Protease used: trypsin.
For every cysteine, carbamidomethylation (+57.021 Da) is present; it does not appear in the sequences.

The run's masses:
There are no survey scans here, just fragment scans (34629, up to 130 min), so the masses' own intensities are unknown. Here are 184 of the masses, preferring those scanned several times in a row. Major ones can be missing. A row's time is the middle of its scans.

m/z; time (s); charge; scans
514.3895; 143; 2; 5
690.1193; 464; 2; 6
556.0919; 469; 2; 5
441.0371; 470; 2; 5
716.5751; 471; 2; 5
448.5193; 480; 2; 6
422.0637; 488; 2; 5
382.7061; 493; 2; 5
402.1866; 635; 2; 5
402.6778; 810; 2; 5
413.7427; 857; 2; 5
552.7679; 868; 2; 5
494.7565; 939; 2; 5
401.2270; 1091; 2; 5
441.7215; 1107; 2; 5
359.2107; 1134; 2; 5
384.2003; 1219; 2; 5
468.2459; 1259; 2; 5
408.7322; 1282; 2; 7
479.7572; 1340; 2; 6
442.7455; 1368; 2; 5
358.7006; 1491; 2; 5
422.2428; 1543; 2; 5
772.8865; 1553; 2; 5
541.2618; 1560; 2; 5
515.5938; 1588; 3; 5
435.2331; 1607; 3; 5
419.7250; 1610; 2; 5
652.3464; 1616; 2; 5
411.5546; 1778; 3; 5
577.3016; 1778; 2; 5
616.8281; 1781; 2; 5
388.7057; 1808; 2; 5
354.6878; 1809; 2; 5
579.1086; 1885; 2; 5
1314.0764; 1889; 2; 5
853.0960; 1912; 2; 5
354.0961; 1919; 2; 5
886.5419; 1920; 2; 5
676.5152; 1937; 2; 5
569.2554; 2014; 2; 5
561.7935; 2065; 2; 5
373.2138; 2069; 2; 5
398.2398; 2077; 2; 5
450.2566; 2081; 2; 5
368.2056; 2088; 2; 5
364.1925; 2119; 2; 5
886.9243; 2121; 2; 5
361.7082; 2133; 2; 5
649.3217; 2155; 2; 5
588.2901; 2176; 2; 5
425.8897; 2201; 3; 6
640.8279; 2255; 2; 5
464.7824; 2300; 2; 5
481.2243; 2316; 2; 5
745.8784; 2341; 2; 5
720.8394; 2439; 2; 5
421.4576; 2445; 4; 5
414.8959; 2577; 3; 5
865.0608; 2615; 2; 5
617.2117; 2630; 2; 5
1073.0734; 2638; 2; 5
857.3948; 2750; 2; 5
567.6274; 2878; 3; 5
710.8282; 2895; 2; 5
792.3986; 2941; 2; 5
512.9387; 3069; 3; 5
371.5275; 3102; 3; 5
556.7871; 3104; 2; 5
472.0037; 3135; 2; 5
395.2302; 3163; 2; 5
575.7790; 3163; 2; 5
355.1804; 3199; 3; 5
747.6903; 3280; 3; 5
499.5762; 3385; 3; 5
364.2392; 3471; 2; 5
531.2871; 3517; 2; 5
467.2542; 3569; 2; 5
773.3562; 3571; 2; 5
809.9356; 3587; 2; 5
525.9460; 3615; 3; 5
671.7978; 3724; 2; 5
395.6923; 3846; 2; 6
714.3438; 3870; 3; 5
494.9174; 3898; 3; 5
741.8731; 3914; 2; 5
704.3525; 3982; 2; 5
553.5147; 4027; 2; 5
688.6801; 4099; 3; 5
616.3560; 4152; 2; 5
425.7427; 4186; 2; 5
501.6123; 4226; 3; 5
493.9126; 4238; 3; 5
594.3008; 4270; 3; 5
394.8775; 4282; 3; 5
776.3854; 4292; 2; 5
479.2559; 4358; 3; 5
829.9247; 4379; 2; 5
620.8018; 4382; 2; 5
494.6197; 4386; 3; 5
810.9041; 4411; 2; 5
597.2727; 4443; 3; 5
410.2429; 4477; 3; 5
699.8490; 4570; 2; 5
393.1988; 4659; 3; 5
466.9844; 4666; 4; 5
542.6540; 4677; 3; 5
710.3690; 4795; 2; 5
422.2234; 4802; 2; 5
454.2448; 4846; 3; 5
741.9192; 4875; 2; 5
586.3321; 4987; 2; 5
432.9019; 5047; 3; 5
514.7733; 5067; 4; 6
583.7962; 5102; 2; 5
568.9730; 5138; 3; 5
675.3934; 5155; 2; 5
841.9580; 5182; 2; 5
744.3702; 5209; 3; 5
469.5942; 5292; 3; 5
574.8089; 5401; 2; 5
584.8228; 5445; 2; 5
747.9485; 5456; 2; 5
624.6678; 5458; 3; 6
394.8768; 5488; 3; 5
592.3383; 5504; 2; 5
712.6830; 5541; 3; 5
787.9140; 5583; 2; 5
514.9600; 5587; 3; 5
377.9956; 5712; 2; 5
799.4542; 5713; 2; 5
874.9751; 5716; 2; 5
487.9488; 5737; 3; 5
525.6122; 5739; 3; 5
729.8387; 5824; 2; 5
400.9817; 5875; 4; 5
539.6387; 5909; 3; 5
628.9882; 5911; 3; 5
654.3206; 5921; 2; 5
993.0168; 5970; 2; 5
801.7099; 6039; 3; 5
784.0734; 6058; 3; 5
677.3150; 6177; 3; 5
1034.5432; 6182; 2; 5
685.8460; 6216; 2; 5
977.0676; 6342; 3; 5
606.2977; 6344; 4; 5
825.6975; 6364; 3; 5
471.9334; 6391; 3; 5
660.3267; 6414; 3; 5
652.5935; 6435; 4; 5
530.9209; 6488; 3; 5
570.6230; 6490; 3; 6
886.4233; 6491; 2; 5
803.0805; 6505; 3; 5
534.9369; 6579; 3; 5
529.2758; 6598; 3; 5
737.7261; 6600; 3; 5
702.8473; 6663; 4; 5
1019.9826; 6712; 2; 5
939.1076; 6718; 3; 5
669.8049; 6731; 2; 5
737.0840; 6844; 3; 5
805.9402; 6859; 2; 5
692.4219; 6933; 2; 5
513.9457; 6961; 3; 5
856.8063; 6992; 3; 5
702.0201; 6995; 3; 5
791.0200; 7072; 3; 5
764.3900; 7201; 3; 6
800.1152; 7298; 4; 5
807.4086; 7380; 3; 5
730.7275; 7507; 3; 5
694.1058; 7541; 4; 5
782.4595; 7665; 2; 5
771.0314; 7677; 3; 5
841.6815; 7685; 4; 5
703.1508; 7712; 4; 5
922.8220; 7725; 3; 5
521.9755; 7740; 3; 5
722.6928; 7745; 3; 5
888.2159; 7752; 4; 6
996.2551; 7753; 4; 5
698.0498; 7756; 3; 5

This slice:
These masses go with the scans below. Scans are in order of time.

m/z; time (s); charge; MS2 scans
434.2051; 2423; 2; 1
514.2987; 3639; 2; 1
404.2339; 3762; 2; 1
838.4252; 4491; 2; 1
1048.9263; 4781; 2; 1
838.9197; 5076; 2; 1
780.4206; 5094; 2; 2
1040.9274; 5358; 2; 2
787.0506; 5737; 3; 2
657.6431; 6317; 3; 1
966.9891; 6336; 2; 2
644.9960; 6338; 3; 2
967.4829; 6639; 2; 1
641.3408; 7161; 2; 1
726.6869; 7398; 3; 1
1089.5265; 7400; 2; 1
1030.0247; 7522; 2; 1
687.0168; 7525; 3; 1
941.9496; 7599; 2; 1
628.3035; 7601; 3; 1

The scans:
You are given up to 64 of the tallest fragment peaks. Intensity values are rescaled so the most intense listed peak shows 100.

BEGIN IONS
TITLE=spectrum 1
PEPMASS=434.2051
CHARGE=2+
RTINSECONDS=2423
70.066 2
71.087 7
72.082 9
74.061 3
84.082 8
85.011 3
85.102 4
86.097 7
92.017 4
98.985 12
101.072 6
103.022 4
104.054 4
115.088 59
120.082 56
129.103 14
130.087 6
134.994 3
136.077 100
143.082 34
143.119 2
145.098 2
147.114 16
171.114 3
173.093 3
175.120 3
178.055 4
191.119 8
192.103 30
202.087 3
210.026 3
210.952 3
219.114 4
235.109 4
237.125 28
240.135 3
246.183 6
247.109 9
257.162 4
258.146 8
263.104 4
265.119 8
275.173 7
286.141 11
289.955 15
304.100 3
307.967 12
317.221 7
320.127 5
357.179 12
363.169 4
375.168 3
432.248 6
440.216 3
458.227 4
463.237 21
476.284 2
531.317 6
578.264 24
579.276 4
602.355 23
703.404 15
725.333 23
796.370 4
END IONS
Best candidate: AAFDGMQK
Match probability: 99%
Alternative assignments: none
Peak assignments: 147.114 = y1 | 275.173 = y2 | 463.237 = y4 | 578.264 = y5 | 725.333 = y6 | 363.169 = y6²⁺ | 796.370 = y7 | 143.082 = b2 | 129.103 = y1-H2O | 130.087 = y1-NH3 | 257.162 = y2-H2O | 258.146 = y2-NH3 | 115.088 = a2 | 304.100 = int. DGM | 320.127 = int. FDG | 84.082 = imm. K-NH3 | 101.072 = imm. Q | 104.054 = imm. M | 120.082 = imm. F
Probable second peptide in the scan: YTAVDAVK, 2+, precursor 433.73. Ions: 246.183 = y2 | 265.119 = b2 | 317.221 = y3 | 432.248 = y4 | 531.317 = y5 | 602.355 = y6 | 703.404 = y7

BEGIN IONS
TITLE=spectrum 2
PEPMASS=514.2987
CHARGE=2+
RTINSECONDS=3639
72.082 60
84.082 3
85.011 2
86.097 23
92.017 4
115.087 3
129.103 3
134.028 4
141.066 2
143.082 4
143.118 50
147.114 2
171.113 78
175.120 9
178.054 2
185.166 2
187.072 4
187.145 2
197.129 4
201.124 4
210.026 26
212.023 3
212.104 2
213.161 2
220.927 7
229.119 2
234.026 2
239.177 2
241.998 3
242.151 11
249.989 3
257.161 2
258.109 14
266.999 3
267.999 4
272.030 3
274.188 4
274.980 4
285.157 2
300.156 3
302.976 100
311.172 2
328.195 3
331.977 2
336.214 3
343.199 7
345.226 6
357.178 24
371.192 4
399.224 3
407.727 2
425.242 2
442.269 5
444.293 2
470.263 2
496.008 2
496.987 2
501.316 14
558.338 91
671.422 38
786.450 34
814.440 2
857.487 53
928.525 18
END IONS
Best candidate: VAADIGGVAVR
Match probability: 99%
Alternative assignments: none
Peak assignments: 175.120 = y1 | 274.188 = y2 | 345.226 = y3 | 444.293 = y4 | 501.316 = y5 | 558.338 = y6 | 671.422 = y7 | 336.214 = y7²⁺ | 786.450 = y8 | 857.487 = y9 | 928.525 = y10 | 171.113 = b2 | 242.151 = b3 | 357.178 = b4 | 470.263 = b5 | 257.161 = y2-NH3 | 328.195 = y3-NH3 | 143.118 = a2 | 442.269 = a5 | 115.087 = int. AA-CO | 143.082 = int. AA | 187.072 = int. AD | 201.124 = int. DI-CO | 229.119 = int. DI | 258.109 = int. AAD | 285.157 = int. GGVA | 300.156 = int. ADI | 371.192 = int. AADI | 72.082 = imm. V | 86.097 = imm. L/I

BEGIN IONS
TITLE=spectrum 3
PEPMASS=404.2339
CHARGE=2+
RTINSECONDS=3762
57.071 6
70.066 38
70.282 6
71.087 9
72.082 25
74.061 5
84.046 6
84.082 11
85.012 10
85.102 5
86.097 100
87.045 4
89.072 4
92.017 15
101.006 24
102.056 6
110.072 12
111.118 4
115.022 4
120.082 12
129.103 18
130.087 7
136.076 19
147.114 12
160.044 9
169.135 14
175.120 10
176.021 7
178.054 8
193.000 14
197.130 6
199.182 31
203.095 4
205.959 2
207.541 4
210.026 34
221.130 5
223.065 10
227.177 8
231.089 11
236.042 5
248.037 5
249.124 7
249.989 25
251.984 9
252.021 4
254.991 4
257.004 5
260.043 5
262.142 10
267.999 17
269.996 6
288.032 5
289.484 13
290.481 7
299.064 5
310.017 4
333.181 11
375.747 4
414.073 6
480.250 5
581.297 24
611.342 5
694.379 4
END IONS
Best candidate: LLTFADK
Match probability: 99%
Alternative assignments: none
Peak assignments: 147.114 = y1 | 262.142 = y2 | 333.181 = y3 | 480.250 = y4 | 581.297 = y5 | 694.379 = y6 | 227.177 = b2 | 129.103 = y1-H2O | 130.087 = y1-NH3 | 199.182 = a2 | 74.061 = imm. T | 84.082 = imm. K-NH3 | 86.097 = imm. L/I | 120.082 = imm. F

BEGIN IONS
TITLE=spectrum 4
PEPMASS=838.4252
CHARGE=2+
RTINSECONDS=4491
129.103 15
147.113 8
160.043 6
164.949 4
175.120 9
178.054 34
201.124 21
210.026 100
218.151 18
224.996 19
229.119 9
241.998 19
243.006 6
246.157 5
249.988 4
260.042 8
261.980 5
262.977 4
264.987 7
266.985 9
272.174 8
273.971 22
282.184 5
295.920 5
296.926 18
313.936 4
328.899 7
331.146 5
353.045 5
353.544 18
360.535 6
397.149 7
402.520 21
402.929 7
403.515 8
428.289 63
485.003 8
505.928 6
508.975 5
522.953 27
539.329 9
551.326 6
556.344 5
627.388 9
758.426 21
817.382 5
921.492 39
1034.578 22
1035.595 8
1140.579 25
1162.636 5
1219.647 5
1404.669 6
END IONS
Best candidate: VEGGNGQLYMAQPLAK
Match probability: 99%
Alternative assignments: none
Peak assignments: 147.113 = y1 | 218.151 = y2 | 428.289 = y4 | 556.344 = y5 | 627.388 = y6 | 758.426 = y7 | 921.492 = y8 | 1034.578 = y9 | 1162.636 = y10 | 1219.647 = y11 | 229.119 = b2 | 129.103 = y1-H2O | 539.329 = y5-NH3 | 201.124 = a2 | 282.184 = int. PLA | 331.146 = int. MAQ

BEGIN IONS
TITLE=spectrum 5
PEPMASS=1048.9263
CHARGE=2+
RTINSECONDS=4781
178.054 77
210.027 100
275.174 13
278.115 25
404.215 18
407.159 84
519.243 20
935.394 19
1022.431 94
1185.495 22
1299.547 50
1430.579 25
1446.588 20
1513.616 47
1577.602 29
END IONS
Best candidate: YNELM(ox)MNYSDETADEGAK
Match probability: 80%
Alternative assignments: YNELMM(ox)NYSDETADEGAK - 20%
The doubt is over which residue is modified.
Peak assignments (best match): 275.174 = y3 | 404.215 = y4 | 519.243 = y5 | 935.394 = y9 | 1022.431 = y10 | 1185.495 = y11 | 1299.547 = y12 | 1430.579 = y13 | 1577.602 = y14 | 278.115 = b2 | 407.159 = b3 | 1513.616 = y14-CH4SO

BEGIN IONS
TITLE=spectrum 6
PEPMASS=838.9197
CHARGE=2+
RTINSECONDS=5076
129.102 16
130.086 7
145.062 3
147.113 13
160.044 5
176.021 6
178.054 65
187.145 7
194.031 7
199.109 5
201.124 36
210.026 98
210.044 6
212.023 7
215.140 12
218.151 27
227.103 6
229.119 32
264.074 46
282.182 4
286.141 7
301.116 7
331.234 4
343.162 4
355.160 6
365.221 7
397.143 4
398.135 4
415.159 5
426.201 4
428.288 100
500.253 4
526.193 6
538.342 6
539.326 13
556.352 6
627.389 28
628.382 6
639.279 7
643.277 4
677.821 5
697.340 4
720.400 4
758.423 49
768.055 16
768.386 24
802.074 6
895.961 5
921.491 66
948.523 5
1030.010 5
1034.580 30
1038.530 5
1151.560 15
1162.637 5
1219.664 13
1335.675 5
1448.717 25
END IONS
Against scan 4, this peptide measures about 0.99 Da heavier. The peaks in common include that scan's y4, y5, y6, y7, y8, y9, y10 and y11.
Best candidate: VEGGN(deam)GQLYMAQPLAK
Match probability: 90%
Alternative assignments: none
Peak assignments: 147.113 = y1 | 218.151 = y2 | 331.234 = y3 | 428.288 = y4 | 556.352 = y5 | 627.389 = y6 | 758.423 = y7 | 921.491 = y8 | 1034.580 = y9 | 1162.637 = y10 | 1219.664 = y11 | 1448.717 = y14 | 229.119 = b2 | 286.141 = b3 | 343.162 = b4 | 643.277 = b7 | 129.102 = y1-H2O | 130.086 = y1-NH3 | 539.326 = y5-NH3 | 201.124 = a2 | 282.182 = int. PLA | 301.116 = int. N(deam)GQ

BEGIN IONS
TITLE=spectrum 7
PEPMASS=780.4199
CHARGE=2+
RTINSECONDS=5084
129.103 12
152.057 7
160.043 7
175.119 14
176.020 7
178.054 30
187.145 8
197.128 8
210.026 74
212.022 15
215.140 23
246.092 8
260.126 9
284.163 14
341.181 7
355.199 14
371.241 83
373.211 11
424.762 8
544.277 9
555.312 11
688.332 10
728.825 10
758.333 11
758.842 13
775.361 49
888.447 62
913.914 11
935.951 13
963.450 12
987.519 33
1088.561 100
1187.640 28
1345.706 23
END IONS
Best candidate: LTSAVTVLSSDDPVR
Match probability: 99%
Alternative assignments: none
Peak assignments: 175.119 = y1 | 371.241 = y3 | 688.332 = y6 | 775.361 = y7 | 888.447 = y8 | 987.519 = y9 | 1088.561 = y10 | 1187.640 = y11 | 1345.706 = y13 | 215.140 = b2 | 373.211 = b4 | 758.333 = y7-NH3 | 197.128 = b2-H2O | 284.163 = b3-H2O | 355.199 = b4-H2O | 555.312 = b6-H2O | 187.145 = a2 | 260.126 = int. TSA

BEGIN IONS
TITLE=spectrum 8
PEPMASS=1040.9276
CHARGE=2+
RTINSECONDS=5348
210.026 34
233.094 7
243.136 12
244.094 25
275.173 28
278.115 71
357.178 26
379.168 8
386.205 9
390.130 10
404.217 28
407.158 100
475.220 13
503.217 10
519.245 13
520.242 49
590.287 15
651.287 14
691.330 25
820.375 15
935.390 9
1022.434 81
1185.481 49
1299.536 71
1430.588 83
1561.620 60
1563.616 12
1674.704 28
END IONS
Best candidate: YNELMMNYSDETADEGAK
Match probability: 99%
Alternative assignments: none
Peak assignments: 275.173 = y3 | 404.217 = y4 | 519.245 = y5 | 590.287 = y6 | 691.330 = y7 | 820.375 = y8 | 935.390 = y9 | 1022.434 = y10 | 1185.481 = y11 | 1299.536 = y12 | 1430.588 = y13 | 1561.620 = y14 | 1674.704 = y15 | 278.115 = b2 | 407.158 = b3 | 520.242 = b4 | 651.287 = b5 | 386.205 = y4-H2O | 390.130 = b3-NH3 | 503.217 = b4-NH3 | 379.168 = a3 | 243.136 = int. EL | 244.094 = int. NE | 357.178 = int. NEL

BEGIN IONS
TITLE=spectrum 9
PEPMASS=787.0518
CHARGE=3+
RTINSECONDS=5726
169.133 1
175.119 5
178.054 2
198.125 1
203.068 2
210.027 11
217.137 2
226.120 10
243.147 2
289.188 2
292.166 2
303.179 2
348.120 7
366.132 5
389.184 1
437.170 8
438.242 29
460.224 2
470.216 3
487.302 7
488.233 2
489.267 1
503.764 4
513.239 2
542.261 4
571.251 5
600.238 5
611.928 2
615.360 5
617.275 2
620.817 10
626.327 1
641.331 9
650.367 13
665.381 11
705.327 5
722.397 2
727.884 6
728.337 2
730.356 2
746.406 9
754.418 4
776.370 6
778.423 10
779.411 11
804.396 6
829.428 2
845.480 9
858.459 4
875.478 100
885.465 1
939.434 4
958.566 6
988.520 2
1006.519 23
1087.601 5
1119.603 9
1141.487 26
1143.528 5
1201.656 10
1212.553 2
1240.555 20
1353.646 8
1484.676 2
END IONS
Best candidate: DSYAYKPNSDVIMPQYAIQR
Match probability: 99%
Alternative assignments: none
Peak assignments: 175.119 = y1 | 303.179 = y2 | 487.302 = y4 | 650.367 = y5 | 778.423 = y6 | 875.478 = y7 | 438.242 = y7²⁺ | 1006.519 = y8 | 503.764 = y8²⁺ | 1119.603 = y9 | 203.068 = b2 | 366.132 = b3 | 437.170 = b4 | 600.238 = b5 | 728.337 = b6 | 939.434 = b8 | 470.216 = b8²⁺ | 1141.487 = b10 | 571.251 = b10²⁺ | 1240.555 = b11 | 1353.646 = b12 | 1484.676 = b13 | 858.459 = y7-NH3 | 1201.656 = y10-NH3 | 988.520 = y17-H2O²⁺ | 348.120 = b3-H2O | 1212.553 = a11 | 198.125 = int. PQ-CO | 226.120 = int. PQ | 292.166 = int. YK | 389.184 = int. PQY | 460.224 = int. PQYA
Probable second peptide in the scan: MNKNELVSAVAEAAK, 2+, precursor 787.91. Ions: 289.188 = y3 | 488.233 = b4 | 489.267 = y5 | 617.275 = b5 | 730.356 = b6 | 746.406 = y8 | 829.428 = b7 | 845.480 = y9 | 958.566 = y10 | 1087.601 = y11

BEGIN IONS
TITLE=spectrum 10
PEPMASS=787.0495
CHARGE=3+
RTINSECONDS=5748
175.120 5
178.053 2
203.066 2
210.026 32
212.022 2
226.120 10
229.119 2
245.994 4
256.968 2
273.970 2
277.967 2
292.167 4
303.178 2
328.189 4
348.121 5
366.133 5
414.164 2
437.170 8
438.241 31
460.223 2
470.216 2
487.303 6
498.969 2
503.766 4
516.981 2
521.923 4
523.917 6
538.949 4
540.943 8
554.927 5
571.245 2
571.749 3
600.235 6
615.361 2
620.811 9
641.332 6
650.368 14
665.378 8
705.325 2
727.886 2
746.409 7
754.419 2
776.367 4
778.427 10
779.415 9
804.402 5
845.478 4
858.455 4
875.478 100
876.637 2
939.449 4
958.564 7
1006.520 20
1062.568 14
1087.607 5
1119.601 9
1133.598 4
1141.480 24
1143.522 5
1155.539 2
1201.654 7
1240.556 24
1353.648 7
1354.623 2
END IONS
The same precursor as scan 9 and at about the same time. Recurring here: scan 9's y4, y5, y6, y7, y7²⁺, y8, y8²⁺ and y9.
Best candidate: DSYAYKPNSDVIMPQYAIQR
Match probability: 99%
Alternative assignments: none
Peak assignments: 175.120 = y1 | 303.178 = y2 | 487.303 = y4 | 650.368 = y5 | 778.427 = y6 | 875.478 = y7 | 438.241 = y7²⁺ | 1006.520 = y8 | 503.766 = y8²⁺ | 1119.601 = y9 | 203.066 = b2 | 366.133 = b3 | 437.170 = b4 | 600.235 = b5 | 470.216 = b8²⁺ | 1141.480 = b10 | 571.245 = b10²⁺ | 1240.556 = b11 | 1353.648 = b12 | 858.455 = y7-NH3 | 1201.654 = y10-NH3 | 348.121 = b3-H2O | 226.120 = int. PQ | 292.167 = int. YK | 328.189 = int. DVI | 414.164 = int. PNSD | 460.223 = int. PQYA | 571.749 = b10²⁺ iso1

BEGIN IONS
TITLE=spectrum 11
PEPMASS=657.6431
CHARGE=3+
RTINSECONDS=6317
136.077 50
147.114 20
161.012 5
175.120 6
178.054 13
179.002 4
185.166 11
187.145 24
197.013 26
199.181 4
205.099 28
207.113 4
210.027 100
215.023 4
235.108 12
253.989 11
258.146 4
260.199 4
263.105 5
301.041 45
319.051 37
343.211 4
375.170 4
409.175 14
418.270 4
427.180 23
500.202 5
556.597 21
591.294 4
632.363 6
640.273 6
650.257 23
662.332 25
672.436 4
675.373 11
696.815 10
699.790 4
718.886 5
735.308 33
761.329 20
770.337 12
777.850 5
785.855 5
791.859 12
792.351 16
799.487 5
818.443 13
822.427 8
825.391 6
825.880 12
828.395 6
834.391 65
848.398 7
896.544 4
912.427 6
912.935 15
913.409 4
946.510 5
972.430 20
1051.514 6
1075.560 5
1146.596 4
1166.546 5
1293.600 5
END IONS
Best candidate: FGVPYNPGEANDVALLEK with a calcium ion in place of two protons (+37.947 Da) (unlocalised)
Match probability: 40%
Alternative assignments: none
Peak assignments: 147.114 = y1 | 672.436 = y6 | 825.391 = y7 | 1293.600 = y12 | 785.855 = y14²⁺ | 834.391 = y15²⁺ | 912.427 = y17²⁺ | 205.099 = b2 | 258.146 = y2-H2O | 825.880 = y15-NH3²⁺ | 375.170 = int. PYN | 136.077 = imm. Y

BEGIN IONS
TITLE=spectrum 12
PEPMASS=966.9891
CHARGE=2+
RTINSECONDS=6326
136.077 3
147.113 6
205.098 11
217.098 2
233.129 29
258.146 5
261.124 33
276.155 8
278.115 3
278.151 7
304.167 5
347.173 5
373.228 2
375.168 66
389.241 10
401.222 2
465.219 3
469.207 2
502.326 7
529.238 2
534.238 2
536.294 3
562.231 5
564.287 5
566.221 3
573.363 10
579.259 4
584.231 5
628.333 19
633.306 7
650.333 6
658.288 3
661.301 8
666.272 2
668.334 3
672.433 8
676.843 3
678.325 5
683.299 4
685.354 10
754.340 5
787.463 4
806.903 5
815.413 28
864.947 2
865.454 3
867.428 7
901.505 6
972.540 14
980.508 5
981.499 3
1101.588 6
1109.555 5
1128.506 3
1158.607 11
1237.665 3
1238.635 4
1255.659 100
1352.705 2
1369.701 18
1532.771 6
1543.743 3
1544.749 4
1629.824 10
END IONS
Best candidate: FGVPYNPGEANDVALLEK
Match probability: 90%
Alternative assignments: FGVPYNPGEANDVALIEK - 10%
Mass alone cannot separate the I and L versions.
Peak assignments (best match): 147.113 = y1 | 276.155 = y2 | 389.241 = y3 | 502.326 = y4 | 573.363 = y5 | 672.433 = y6 | 787.463 = y7 | 901.505 = y8 | 972.540 = y9 | 1101.588 = y10 | 1158.607 = y11 | 1255.659 = y12 | 628.333 = y12²⁺ | 1369.701 = y13 | 685.354 = y13²⁺ | 1532.771 = y14 | 1629.824 = y15 | 815.413 = y15²⁺ | 864.947 = y16²⁺ | 205.098 = b2 | 304.167 = b3 | 401.222 = b4 | 564.287 = b5 | 678.325 = b6 | 1544.749 = b15 | 258.146 = y2-H2O | 1238.635 = y12-NH3 | 676.843 = y13-NH3²⁺ | 806.903 = y15-NH3²⁺ | 661.301 = b6-NH3 | 373.228 = a4 | 650.333 = a6 | 233.129 = int. PY-CO | 261.124 = int. PY | 278.115 = int. YN | 375.168 = int. PYN | 469.207 = int. PGEAN | 584.231 = int. PGEAND | 658.288 = int. PYNPGE | 136.077 = imm. Y | 865.454 = y16²⁺ iso1

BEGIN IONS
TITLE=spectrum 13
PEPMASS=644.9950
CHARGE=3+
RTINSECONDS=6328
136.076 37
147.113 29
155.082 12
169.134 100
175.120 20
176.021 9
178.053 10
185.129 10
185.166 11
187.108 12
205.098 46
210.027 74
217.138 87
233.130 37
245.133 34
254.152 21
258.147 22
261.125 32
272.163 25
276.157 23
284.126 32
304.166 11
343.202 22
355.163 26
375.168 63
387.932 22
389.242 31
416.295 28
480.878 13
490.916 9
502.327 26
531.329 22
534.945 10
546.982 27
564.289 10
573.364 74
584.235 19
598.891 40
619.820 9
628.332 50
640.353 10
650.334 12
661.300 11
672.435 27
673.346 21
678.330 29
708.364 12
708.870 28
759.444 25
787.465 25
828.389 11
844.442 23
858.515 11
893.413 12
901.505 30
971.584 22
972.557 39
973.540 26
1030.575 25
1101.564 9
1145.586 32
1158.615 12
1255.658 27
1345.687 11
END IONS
The same neutral mass as scan 12, in a different charge state and at about the same time. The peaks in common include scan 12's y5, y6, y7, y8, y9, y11, y12 and y12²⁺.
Best candidate: FGVPYNPGEANDVALLEK
Match probability: 90%
Alternative assignments: FGVPYNPGEANDVALIEK - 10%
Mass alone cannot separate the I and L versions.
Peak assignments (best match): 147.113 = y1 | 276.157 = y2 | 389.242 = y3 | 502.327 = y4 | 573.364 = y5 | 672.435 = y6 | 787.465 = y7 | 901.505 = y8 | 972.557 = y9 | 1158.615 = y11 | 1255.658 = y12 | 628.332 = y12²⁺ | 205.098 = b2 | 304.166 = b3 | 564.289 = b5 | 678.330 = b6 | 258.147 = y2-H2O | 619.820 = y12-NH3²⁺ | 661.300 = b6-NH3 | 650.334 = a6 | 254.152 = int. GVP | 284.126 = int. PGE | 355.163 = int. PGEA | 375.168 = int. PYN | 584.235 = int. PGEAND | 136.076 = imm. Y

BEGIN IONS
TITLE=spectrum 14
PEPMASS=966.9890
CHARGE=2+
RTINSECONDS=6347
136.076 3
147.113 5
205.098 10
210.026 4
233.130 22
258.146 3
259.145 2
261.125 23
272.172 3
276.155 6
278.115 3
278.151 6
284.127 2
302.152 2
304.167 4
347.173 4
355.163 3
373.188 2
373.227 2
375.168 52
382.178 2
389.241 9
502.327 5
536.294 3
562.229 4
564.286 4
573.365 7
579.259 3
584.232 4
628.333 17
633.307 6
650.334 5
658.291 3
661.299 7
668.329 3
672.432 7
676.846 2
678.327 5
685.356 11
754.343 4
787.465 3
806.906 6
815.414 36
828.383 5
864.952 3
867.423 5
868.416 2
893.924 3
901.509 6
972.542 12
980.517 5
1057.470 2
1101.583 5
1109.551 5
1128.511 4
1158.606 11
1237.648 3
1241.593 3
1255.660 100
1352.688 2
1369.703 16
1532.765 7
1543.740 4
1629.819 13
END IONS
The same precursor as scan 12 and at about the same time. Recurring here: that scan's y12, y12²⁺, y13, y13²⁺, y14, y15, y15²⁺ and y16²⁺.
Best candidate: FGVPYNPGEANDVALLEK
Match probability: 90%
Alternative assignments: FGVPYNPGEANDVALIEK - 10%
Mass alone cannot separate the I and L versions.
Peak assignments (best match): 147.113 = y1 | 276.155 = y2 | 389.241 = y3 | 502.327 = y4 | 573.365 = y5 | 672.432 = y6 | 787.465 = y7 | 901.509 = y8 | 972.542 = y9 | 1101.583 = y10 | 1158.606 = y11 | 1255.660 = y12 | 628.333 = y12²⁺ | 1369.703 = y13 | 685.356 = y13²⁺ | 1532.765 = y14 | 1629.819 = y15 | 815.414 = y15²⁺ | 864.952 = y16²⁺ | 205.098 = b2 | 304.167 = b3 | 564.286 = b5 | 678.327 = b6 | 258.146 = y2-H2O | 1237.648 = y12-H2O | 1352.688 = y13-NH3 | 676.846 = y13-NH3²⁺ | 806.906 = y15-NH3²⁺ | 661.299 = b6-NH3 | 1128.511 = b11-H2O | 536.294 = a5 | 650.334 = a6 | 233.130 = int. PY-CO | 261.125 = int. PY | 278.115 = int. YN | 284.127 = int. PGE | 355.163 = int. PGEA | 375.168 = int. PYN | 584.232 = int. PGEAND | 658.291 = int. PYNPGE | 136.076 = imm. Y

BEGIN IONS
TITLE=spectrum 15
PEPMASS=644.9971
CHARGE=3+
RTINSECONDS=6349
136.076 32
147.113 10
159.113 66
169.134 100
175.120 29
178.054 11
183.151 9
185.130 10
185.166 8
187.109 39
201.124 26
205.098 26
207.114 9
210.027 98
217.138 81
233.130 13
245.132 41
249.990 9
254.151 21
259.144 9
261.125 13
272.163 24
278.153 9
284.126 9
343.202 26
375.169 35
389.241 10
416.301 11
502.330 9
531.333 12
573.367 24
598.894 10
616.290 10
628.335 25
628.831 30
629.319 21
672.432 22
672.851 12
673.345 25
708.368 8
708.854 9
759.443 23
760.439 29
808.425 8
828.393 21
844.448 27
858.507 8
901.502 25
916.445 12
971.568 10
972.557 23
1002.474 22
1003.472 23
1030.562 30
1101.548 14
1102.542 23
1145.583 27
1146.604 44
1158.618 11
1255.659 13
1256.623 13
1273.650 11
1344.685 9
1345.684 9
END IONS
Same neutral mass as scan 12, in a different charge state and at about the same time. Shared peaks include that scan's y1, y3, y4, y5, y6, y8, y12 and y12²⁺.
Best candidate: FGVPYNPGEANDVALLEK
Match probability: 80%
Alternative assignments: FGVPYNPGEANDVALIEK - 10%
Mass alone cannot separate the I and L versions.
Peak assignments (best match): 147.113 = y1 | 389.241 = y3 | 502.330 = y4 | 573.367 = y5 | 672.432 = y6 | 901.502 = y8 | 1255.659 = y12 | 628.335 = y12²⁺ | 205.098 = b2 | 136.076 = imm. Y | 628.831 = y12²⁺ iso1
Probable second peptide in the scan: LMASLAAQDGDVIDDKLR, 3+, precursor 644.34. Ions: 175.120 = y1 | 245.132 = b2 | 416.301 = y3 | 759.443 = y6 | 858.507 = y7 | 1030.562 = y9 | 1145.583 = y10 | 1273.650 = y11 | 1344.685 = y12

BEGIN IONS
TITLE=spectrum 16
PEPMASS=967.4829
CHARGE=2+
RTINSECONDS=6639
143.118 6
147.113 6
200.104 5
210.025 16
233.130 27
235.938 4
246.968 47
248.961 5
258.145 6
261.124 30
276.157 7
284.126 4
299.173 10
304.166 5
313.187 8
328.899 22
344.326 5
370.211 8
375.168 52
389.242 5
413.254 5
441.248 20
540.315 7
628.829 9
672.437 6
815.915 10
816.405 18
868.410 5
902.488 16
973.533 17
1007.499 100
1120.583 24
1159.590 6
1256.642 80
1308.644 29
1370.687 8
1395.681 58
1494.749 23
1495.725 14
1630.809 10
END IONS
Compared with scan 12, the neutral mass is about 0.99 Da heavier. The peaks in common include that scan's b3, y1, y2, y3 and y6. Moved by the same mass, divided by the ion's charge: that scan's y8 to 902.488, y9 to 973.533, y11 to 1159.590, y12 to 1256.642, y12²⁺ to 628.829.
Best candidate: FGVPYNPGEAN(deam)DVALLEK
Match probability: 99%
Alternative assignments: none
Peak assignments: 147.113 = y1 | 276.157 = y2 | 389.242 = y3 | 672.437 = y6 | 902.488 = y8 | 973.533 = y9 | 1159.590 = y11 | 1256.642 = y12 | 628.829 = y12²⁺ | 1370.687 = y13 | 1630.809 = y15 | 815.915 = y15²⁺ | 304.166 = b3 | 258.145 = y2-H2O | 284.126 = int. PGE | 375.168 = int. PYN

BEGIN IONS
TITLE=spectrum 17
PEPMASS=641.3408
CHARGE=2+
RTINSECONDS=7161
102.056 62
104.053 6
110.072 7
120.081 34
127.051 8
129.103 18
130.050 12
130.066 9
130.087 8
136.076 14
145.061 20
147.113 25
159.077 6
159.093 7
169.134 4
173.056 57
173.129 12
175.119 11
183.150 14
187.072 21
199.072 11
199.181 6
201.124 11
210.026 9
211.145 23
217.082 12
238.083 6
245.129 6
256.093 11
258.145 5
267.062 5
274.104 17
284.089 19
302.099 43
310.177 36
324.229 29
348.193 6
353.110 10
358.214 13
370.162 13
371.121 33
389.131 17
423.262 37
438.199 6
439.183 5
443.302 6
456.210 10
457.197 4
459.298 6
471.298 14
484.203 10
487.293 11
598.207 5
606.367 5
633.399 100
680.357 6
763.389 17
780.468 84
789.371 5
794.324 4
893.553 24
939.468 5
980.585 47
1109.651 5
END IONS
Best candidate: DGESLFPILYK
Match probability: 99%
Alternative assignments: none
Peak assignments: 147.113 = y1 | 310.177 = y2 | 423.262 = y3 | 633.399 = y5 | 780.468 = y6 | 893.553 = y7 | 980.585 = y8 | 173.056 = b2 | 302.099 = b3 | 389.131 = b4 | 129.103 = y1-H2O | 130.087 = y1-NH3 | 284.089 = b3-H2O | 371.121 = b4-H2O | 484.203 = b5-H2O | 145.061 = a2 | 274.104 = a3 | 159.077 = int. GE-CO | 173.129 = int. SL-CO | 183.150 = int. PI-CO | 187.072 = int. GE | 199.072 = int. ES-H2O | 201.124 = int. SL | 211.145 = int. PI | 217.082 = int. ES | 245.129 = int. FP | 324.229 = int. PIL | 348.193 = int. SLF | 358.214 = int. LFP | 471.298 = int. LFPI | 487.293 = int. PILY | 102.056 = imm. E | 120.081 = imm. F | 136.076 = imm. Y

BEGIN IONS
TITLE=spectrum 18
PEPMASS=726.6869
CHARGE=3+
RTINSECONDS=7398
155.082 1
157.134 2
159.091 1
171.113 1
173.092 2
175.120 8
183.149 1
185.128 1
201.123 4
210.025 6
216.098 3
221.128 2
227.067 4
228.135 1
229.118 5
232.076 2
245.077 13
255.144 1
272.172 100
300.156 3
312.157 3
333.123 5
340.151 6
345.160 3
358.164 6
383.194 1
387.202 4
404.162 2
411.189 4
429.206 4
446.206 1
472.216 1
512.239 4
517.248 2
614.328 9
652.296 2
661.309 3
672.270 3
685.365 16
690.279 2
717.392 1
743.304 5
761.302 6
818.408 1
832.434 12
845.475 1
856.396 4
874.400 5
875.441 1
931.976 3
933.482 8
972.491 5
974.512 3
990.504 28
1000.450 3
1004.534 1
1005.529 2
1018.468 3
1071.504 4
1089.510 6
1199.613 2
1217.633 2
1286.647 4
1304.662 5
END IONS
Best candidate: EDIATCAISGAVGTFANIDPR
Match probability: 99%
Alternative assignments: none
Peak assignments: 175.120 = y1 | 272.172 = y2 | 387.202 = y3 | 614.328 = y5 | 685.365 = y6 | 832.434 = y7 | 933.482 = y8 | 990.504 = y9 | 1217.633 = y12 | 1304.662 = y13 | 875.441 = y17²⁺ | 245.077 = b2 | 358.164 = b3 | 690.279 = b6 | 874.400 = b8 | 255.144 = y2-NH3 | 972.491 = y9-H2O | 1199.613 = y12-H2O | 1286.647 = y13-H2O | 227.067 = b2-H2O | 340.151 = b3-H2O | 411.189 = b4-H2O | 512.239 = b5-H2O | 672.270 = b6-H2O | 743.304 = b7-H2O | 856.396 = b8-H2O | 1000.450 = b10-H2O | 155.082 = int. AT-H2O | 157.134 = int. IA-CO | 171.113 = int. AV | 173.092 = int. AT | 185.128 = int. IA | 201.123 = int. IS | 216.098 = int. SGA | 228.135 = int. NI | 229.118 = int. DI | 232.076 = int. CA | 300.156 = int. DIA | 333.123 = int. ATC | 345.160 = int. CAI | 404.162 = int. ATCA | 446.206 = int. IATC

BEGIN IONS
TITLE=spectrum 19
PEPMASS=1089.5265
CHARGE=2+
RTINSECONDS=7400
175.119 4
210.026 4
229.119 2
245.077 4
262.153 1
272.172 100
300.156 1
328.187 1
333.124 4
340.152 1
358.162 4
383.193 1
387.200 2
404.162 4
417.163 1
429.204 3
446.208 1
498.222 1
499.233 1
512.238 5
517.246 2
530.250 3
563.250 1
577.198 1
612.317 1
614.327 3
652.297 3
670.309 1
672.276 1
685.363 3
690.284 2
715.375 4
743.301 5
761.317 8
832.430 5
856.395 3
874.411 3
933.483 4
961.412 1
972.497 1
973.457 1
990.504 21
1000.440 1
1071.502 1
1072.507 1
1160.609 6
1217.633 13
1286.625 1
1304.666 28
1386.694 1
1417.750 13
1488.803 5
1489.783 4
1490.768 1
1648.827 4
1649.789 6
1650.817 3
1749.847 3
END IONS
Same neutral mass as scan 18, at another charge and at about the same time. Shared peaks include that scan's y3, y5, y6, y7, y8, y9, y12 and y13.
Best candidate: EDIATCAISGAVGTFANIDPR
Match probability: 99%
Alternative assignments: none
Peak assignments: 175.119 = y1 | 272.172 = y2 | 387.200 = y3 | 614.327 = y5 | 685.363 = y6 | 832.430 = y7 | 933.483 = y8 | 990.504 = y9 | 1160.609 = y11 | 1217.633 = y12 | 1304.666 = y13 | 1417.750 = y14 | 1488.803 = y15 | 1648.827 = y16 | 1749.847 = y17 | 245.077 = b2 | 358.162 = b3 | 429.204 = b4 | 530.250 = b5 | 690.284 = b6 | 761.317 = b7 | 874.411 = b8 | 972.497 = y9-H2O | 340.152 = b3-H2O | 512.238 = b5-H2O | 672.276 = b6-H2O | 743.301 = b7-H2O | 856.395 = b8-H2O | 1000.440 = b10-H2O | 229.119 = int. DI | 300.156 = int. DIA | 333.124 = int. ATC | 404.162 = int. ATCA | 446.208 = int. IATC

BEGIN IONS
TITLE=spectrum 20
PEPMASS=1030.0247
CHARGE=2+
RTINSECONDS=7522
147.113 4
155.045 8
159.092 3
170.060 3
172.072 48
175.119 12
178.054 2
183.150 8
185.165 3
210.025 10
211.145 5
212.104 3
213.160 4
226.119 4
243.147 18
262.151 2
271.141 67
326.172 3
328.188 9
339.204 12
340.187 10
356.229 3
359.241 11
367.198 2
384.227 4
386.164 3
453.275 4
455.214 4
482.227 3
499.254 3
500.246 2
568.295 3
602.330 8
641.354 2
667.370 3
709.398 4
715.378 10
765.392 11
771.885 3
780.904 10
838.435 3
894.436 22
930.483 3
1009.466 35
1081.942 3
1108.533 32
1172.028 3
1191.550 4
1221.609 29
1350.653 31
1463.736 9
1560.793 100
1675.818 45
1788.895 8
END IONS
Best candidate: GNVIDPIELVDEYGADALR
Match probability: 99%
Alternative assignments: none
Peak assignments: 175.119 = y1 | 359.241 = y3 | 602.330 = y6 | 765.392 = y7 | 894.436 = y8 | 1009.466 = y9 | 1108.533 = y10 | 1221.609 = y11 | 1350.653 = y12 | 1463.736 = y13 | 1560.793 = y14 | 780.904 = y14²⁺ | 1675.818 = y15 | 1788.895 = y16 | 172.072 = b2 | 271.141 = b3 | 384.227 = b4 | 499.254 = b5 | 709.398 = b7 | 838.435 = b8 | 771.885 = y14-H2O²⁺ | 155.045 = b2-NH3 | 367.198 = b4-NH3 | 482.227 = b5-NH3 | 243.147 = a3 | 356.229 = a4 | 183.150 = int. PI-CO | 185.165 = int. VI-CO | 211.145 = int. PI | 213.160 = int. VI | 326.172 = int. IDP | 328.188 = int. VID | 340.187 = int. PIE | 453.275 = int. PIEL | 455.214 = int. DPIE | 667.370 = int. PIELVD

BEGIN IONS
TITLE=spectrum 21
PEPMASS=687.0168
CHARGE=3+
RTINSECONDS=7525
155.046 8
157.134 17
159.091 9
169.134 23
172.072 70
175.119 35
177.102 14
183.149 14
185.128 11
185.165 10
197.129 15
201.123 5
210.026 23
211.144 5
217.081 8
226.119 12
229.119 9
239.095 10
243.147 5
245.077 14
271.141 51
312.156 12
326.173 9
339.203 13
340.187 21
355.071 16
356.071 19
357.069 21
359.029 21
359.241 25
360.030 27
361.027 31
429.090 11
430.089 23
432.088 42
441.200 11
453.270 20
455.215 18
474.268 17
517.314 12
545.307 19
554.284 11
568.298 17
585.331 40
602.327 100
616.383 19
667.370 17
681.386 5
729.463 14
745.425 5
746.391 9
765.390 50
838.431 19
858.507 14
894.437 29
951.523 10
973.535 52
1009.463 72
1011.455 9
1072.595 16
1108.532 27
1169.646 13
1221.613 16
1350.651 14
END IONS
The same neutral mass as scan 20, in a different charge state and at about the same time. Recurring here: that scan's y3, y6, y7, y8, y9, y10, y11 and y12.
Best candidate: GNVIDPIELVDEYGADALR
Match probability: 99%
Alternative assignments: none
Peak assignments: 175.119 = y1 | 359.241 = y3 | 474.268 = y4 | 545.307 = y5 | 602.327 = y6 | 765.390 = y7 | 894.437 = y8 | 1009.463 = y9 | 1108.532 = y10 | 1221.613 = y11 | 1350.651 = y12 | 172.072 = b2 | 271.141 = b3 | 838.431 = b8 | 951.523 = b9 | 155.046 = b2-NH3 | 243.147 = a3 | 157.134 = int. AL-CO | 183.149 = int. PI-CO | 185.128 = int. AL | 201.123 = int. ID-CO | 211.144 = int. PI | 217.081 = int. DE-CO | 229.119 = int. ID | 245.077 = int. DE | 326.173 = int. IDP | 340.187 = int. PIE | 453.270 = int. PIEL | 455.215 = int. DPIE | 667.370 = int. PIELVD

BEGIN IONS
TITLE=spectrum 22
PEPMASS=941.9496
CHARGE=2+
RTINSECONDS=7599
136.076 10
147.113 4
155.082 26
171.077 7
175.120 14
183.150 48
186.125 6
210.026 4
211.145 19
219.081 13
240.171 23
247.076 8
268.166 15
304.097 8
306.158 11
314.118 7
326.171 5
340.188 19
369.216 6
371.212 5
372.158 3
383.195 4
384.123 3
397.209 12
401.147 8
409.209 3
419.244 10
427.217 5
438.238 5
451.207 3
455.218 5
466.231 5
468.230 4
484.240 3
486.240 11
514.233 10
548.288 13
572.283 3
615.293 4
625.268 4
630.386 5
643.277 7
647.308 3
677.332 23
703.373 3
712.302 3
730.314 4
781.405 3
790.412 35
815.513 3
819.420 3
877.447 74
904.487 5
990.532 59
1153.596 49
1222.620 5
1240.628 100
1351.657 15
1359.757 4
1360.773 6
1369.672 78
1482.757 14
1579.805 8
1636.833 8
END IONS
Best candidate: DMGPIESYLSIEEIMR
Match probability: 99%
Alternative assignments: none
Peak assignments: 175.120 = y1 | 306.158 = y2 | 419.244 = y3 | 548.288 = y4 | 677.332 = y5 | 790.412 = y6 | 877.447 = y7 | 990.532 = y8 | 1153.596 = y9 | 1240.628 = y10 | 1369.672 = y11 | 1482.757 = y12 | 1579.805 = y13 | 1636.833 = y14 | 247.076 = b2 | 304.097 = b3 | 401.147 = b4 | 514.233 = b5 | 643.277 = b6 | 730.314 = b7 | 1222.620 = y10-H2O | 1351.657 = y11-H2O | 781.405 = y13-H2O²⁺ | 625.268 = b6-H2O | 712.302 = b7-H2O | 219.081 = a2 | 486.240 = a5 | 155.082 = int. GP | 183.150 = int. PI-CO | 211.145 = int. PI | 268.166 = int. GPI | 340.188 = int. PIE | 397.209 = int. GPIE | 427.217 = int. PIES | 703.373 = int. PIESYL | 136.076 = imm. Y

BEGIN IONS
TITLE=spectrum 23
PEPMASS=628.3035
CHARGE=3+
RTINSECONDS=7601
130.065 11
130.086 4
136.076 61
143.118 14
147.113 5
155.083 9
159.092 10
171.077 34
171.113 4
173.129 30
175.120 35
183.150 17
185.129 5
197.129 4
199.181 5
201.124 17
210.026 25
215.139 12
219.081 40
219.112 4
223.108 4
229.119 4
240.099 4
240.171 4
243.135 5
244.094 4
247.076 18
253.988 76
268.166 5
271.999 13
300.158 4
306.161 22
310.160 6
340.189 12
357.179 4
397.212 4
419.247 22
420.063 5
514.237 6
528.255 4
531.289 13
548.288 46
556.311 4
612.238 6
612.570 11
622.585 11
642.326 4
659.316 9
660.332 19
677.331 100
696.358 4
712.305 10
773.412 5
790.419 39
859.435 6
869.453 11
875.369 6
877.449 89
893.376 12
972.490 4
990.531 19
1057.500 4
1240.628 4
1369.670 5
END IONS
Same neutral mass as scan 22, in a different charge state and at about the same time. Shared peaks include that scan's y3, y4, y5, y6, y7, y8, y10 and y11.
Best candidate: DMGPIESYLSIEEIMR
Match probability: 99%
Alternative assignments: none
Peak assignments: 175.120 = y1 | 306.161 = y2 | 419.247 = y3 | 548.288 = y4 | 677.331 = y5 | 790.419 = y6 | 877.449 = y7 | 990.531 = y8 | 1240.628 = y10 | 1369.670 = y11 | 247.076 = b2 | 514.237 = b5 | 893.376 = b8 | 659.316 = y5-H2O | 859.435 = y7-H2O | 712.305 = b7-H2O | 875.369 = b8-H2O | 219.081 = a2 | 155.083 = int. GP | 173.129 = int. LS-CO | 201.124 = int. LS | 215.139 = int. IE-CO | 243.135 = int. IE | 268.166 = int. GPI | 340.189 = int. PIE | 397.212 = int. GPIE | 136.076 = imm. Y

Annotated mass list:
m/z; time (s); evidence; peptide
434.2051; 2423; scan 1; AAFDGMQK
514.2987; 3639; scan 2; VAADIGGVAVR
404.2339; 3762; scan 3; LLTFADK
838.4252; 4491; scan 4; VEGGNGQLYMAQPLAK
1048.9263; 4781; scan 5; YNELM(ox)MNYSDETADEGAK (site uncertain)
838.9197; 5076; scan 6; VEGGN(deam)GQLYMAQPLAK
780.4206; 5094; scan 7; LTSAVTVLSSDDPVR
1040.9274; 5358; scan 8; YNELMMNYSDETADEGAK
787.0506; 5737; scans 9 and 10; DSYAYKPNSDVIMPQYAIQR
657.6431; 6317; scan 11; FGVPYNPGEANDVALLEK + a calcium ion in place of two protons (+37.947 Da) (site open) (only a guess)
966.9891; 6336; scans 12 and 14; FGVPYNPGEANDVALLEK
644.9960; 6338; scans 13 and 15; FGVPYNPGEANDVALLEK
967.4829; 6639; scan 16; FGVPYNPGEAN(deam)DVALLEK
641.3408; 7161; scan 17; DGESLFPILYK
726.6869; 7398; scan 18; EDIATCAISGAVGTFANIDPR
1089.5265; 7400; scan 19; EDIATCAISGAVGTFANIDPR
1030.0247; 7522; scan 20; GNVIDPIELVDEYGADALR
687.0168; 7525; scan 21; GNVIDPIELVDEYGADALR
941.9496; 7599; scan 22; DMGPIESYLSIEEIMR
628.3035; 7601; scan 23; DMGPIESYLSIEEIMR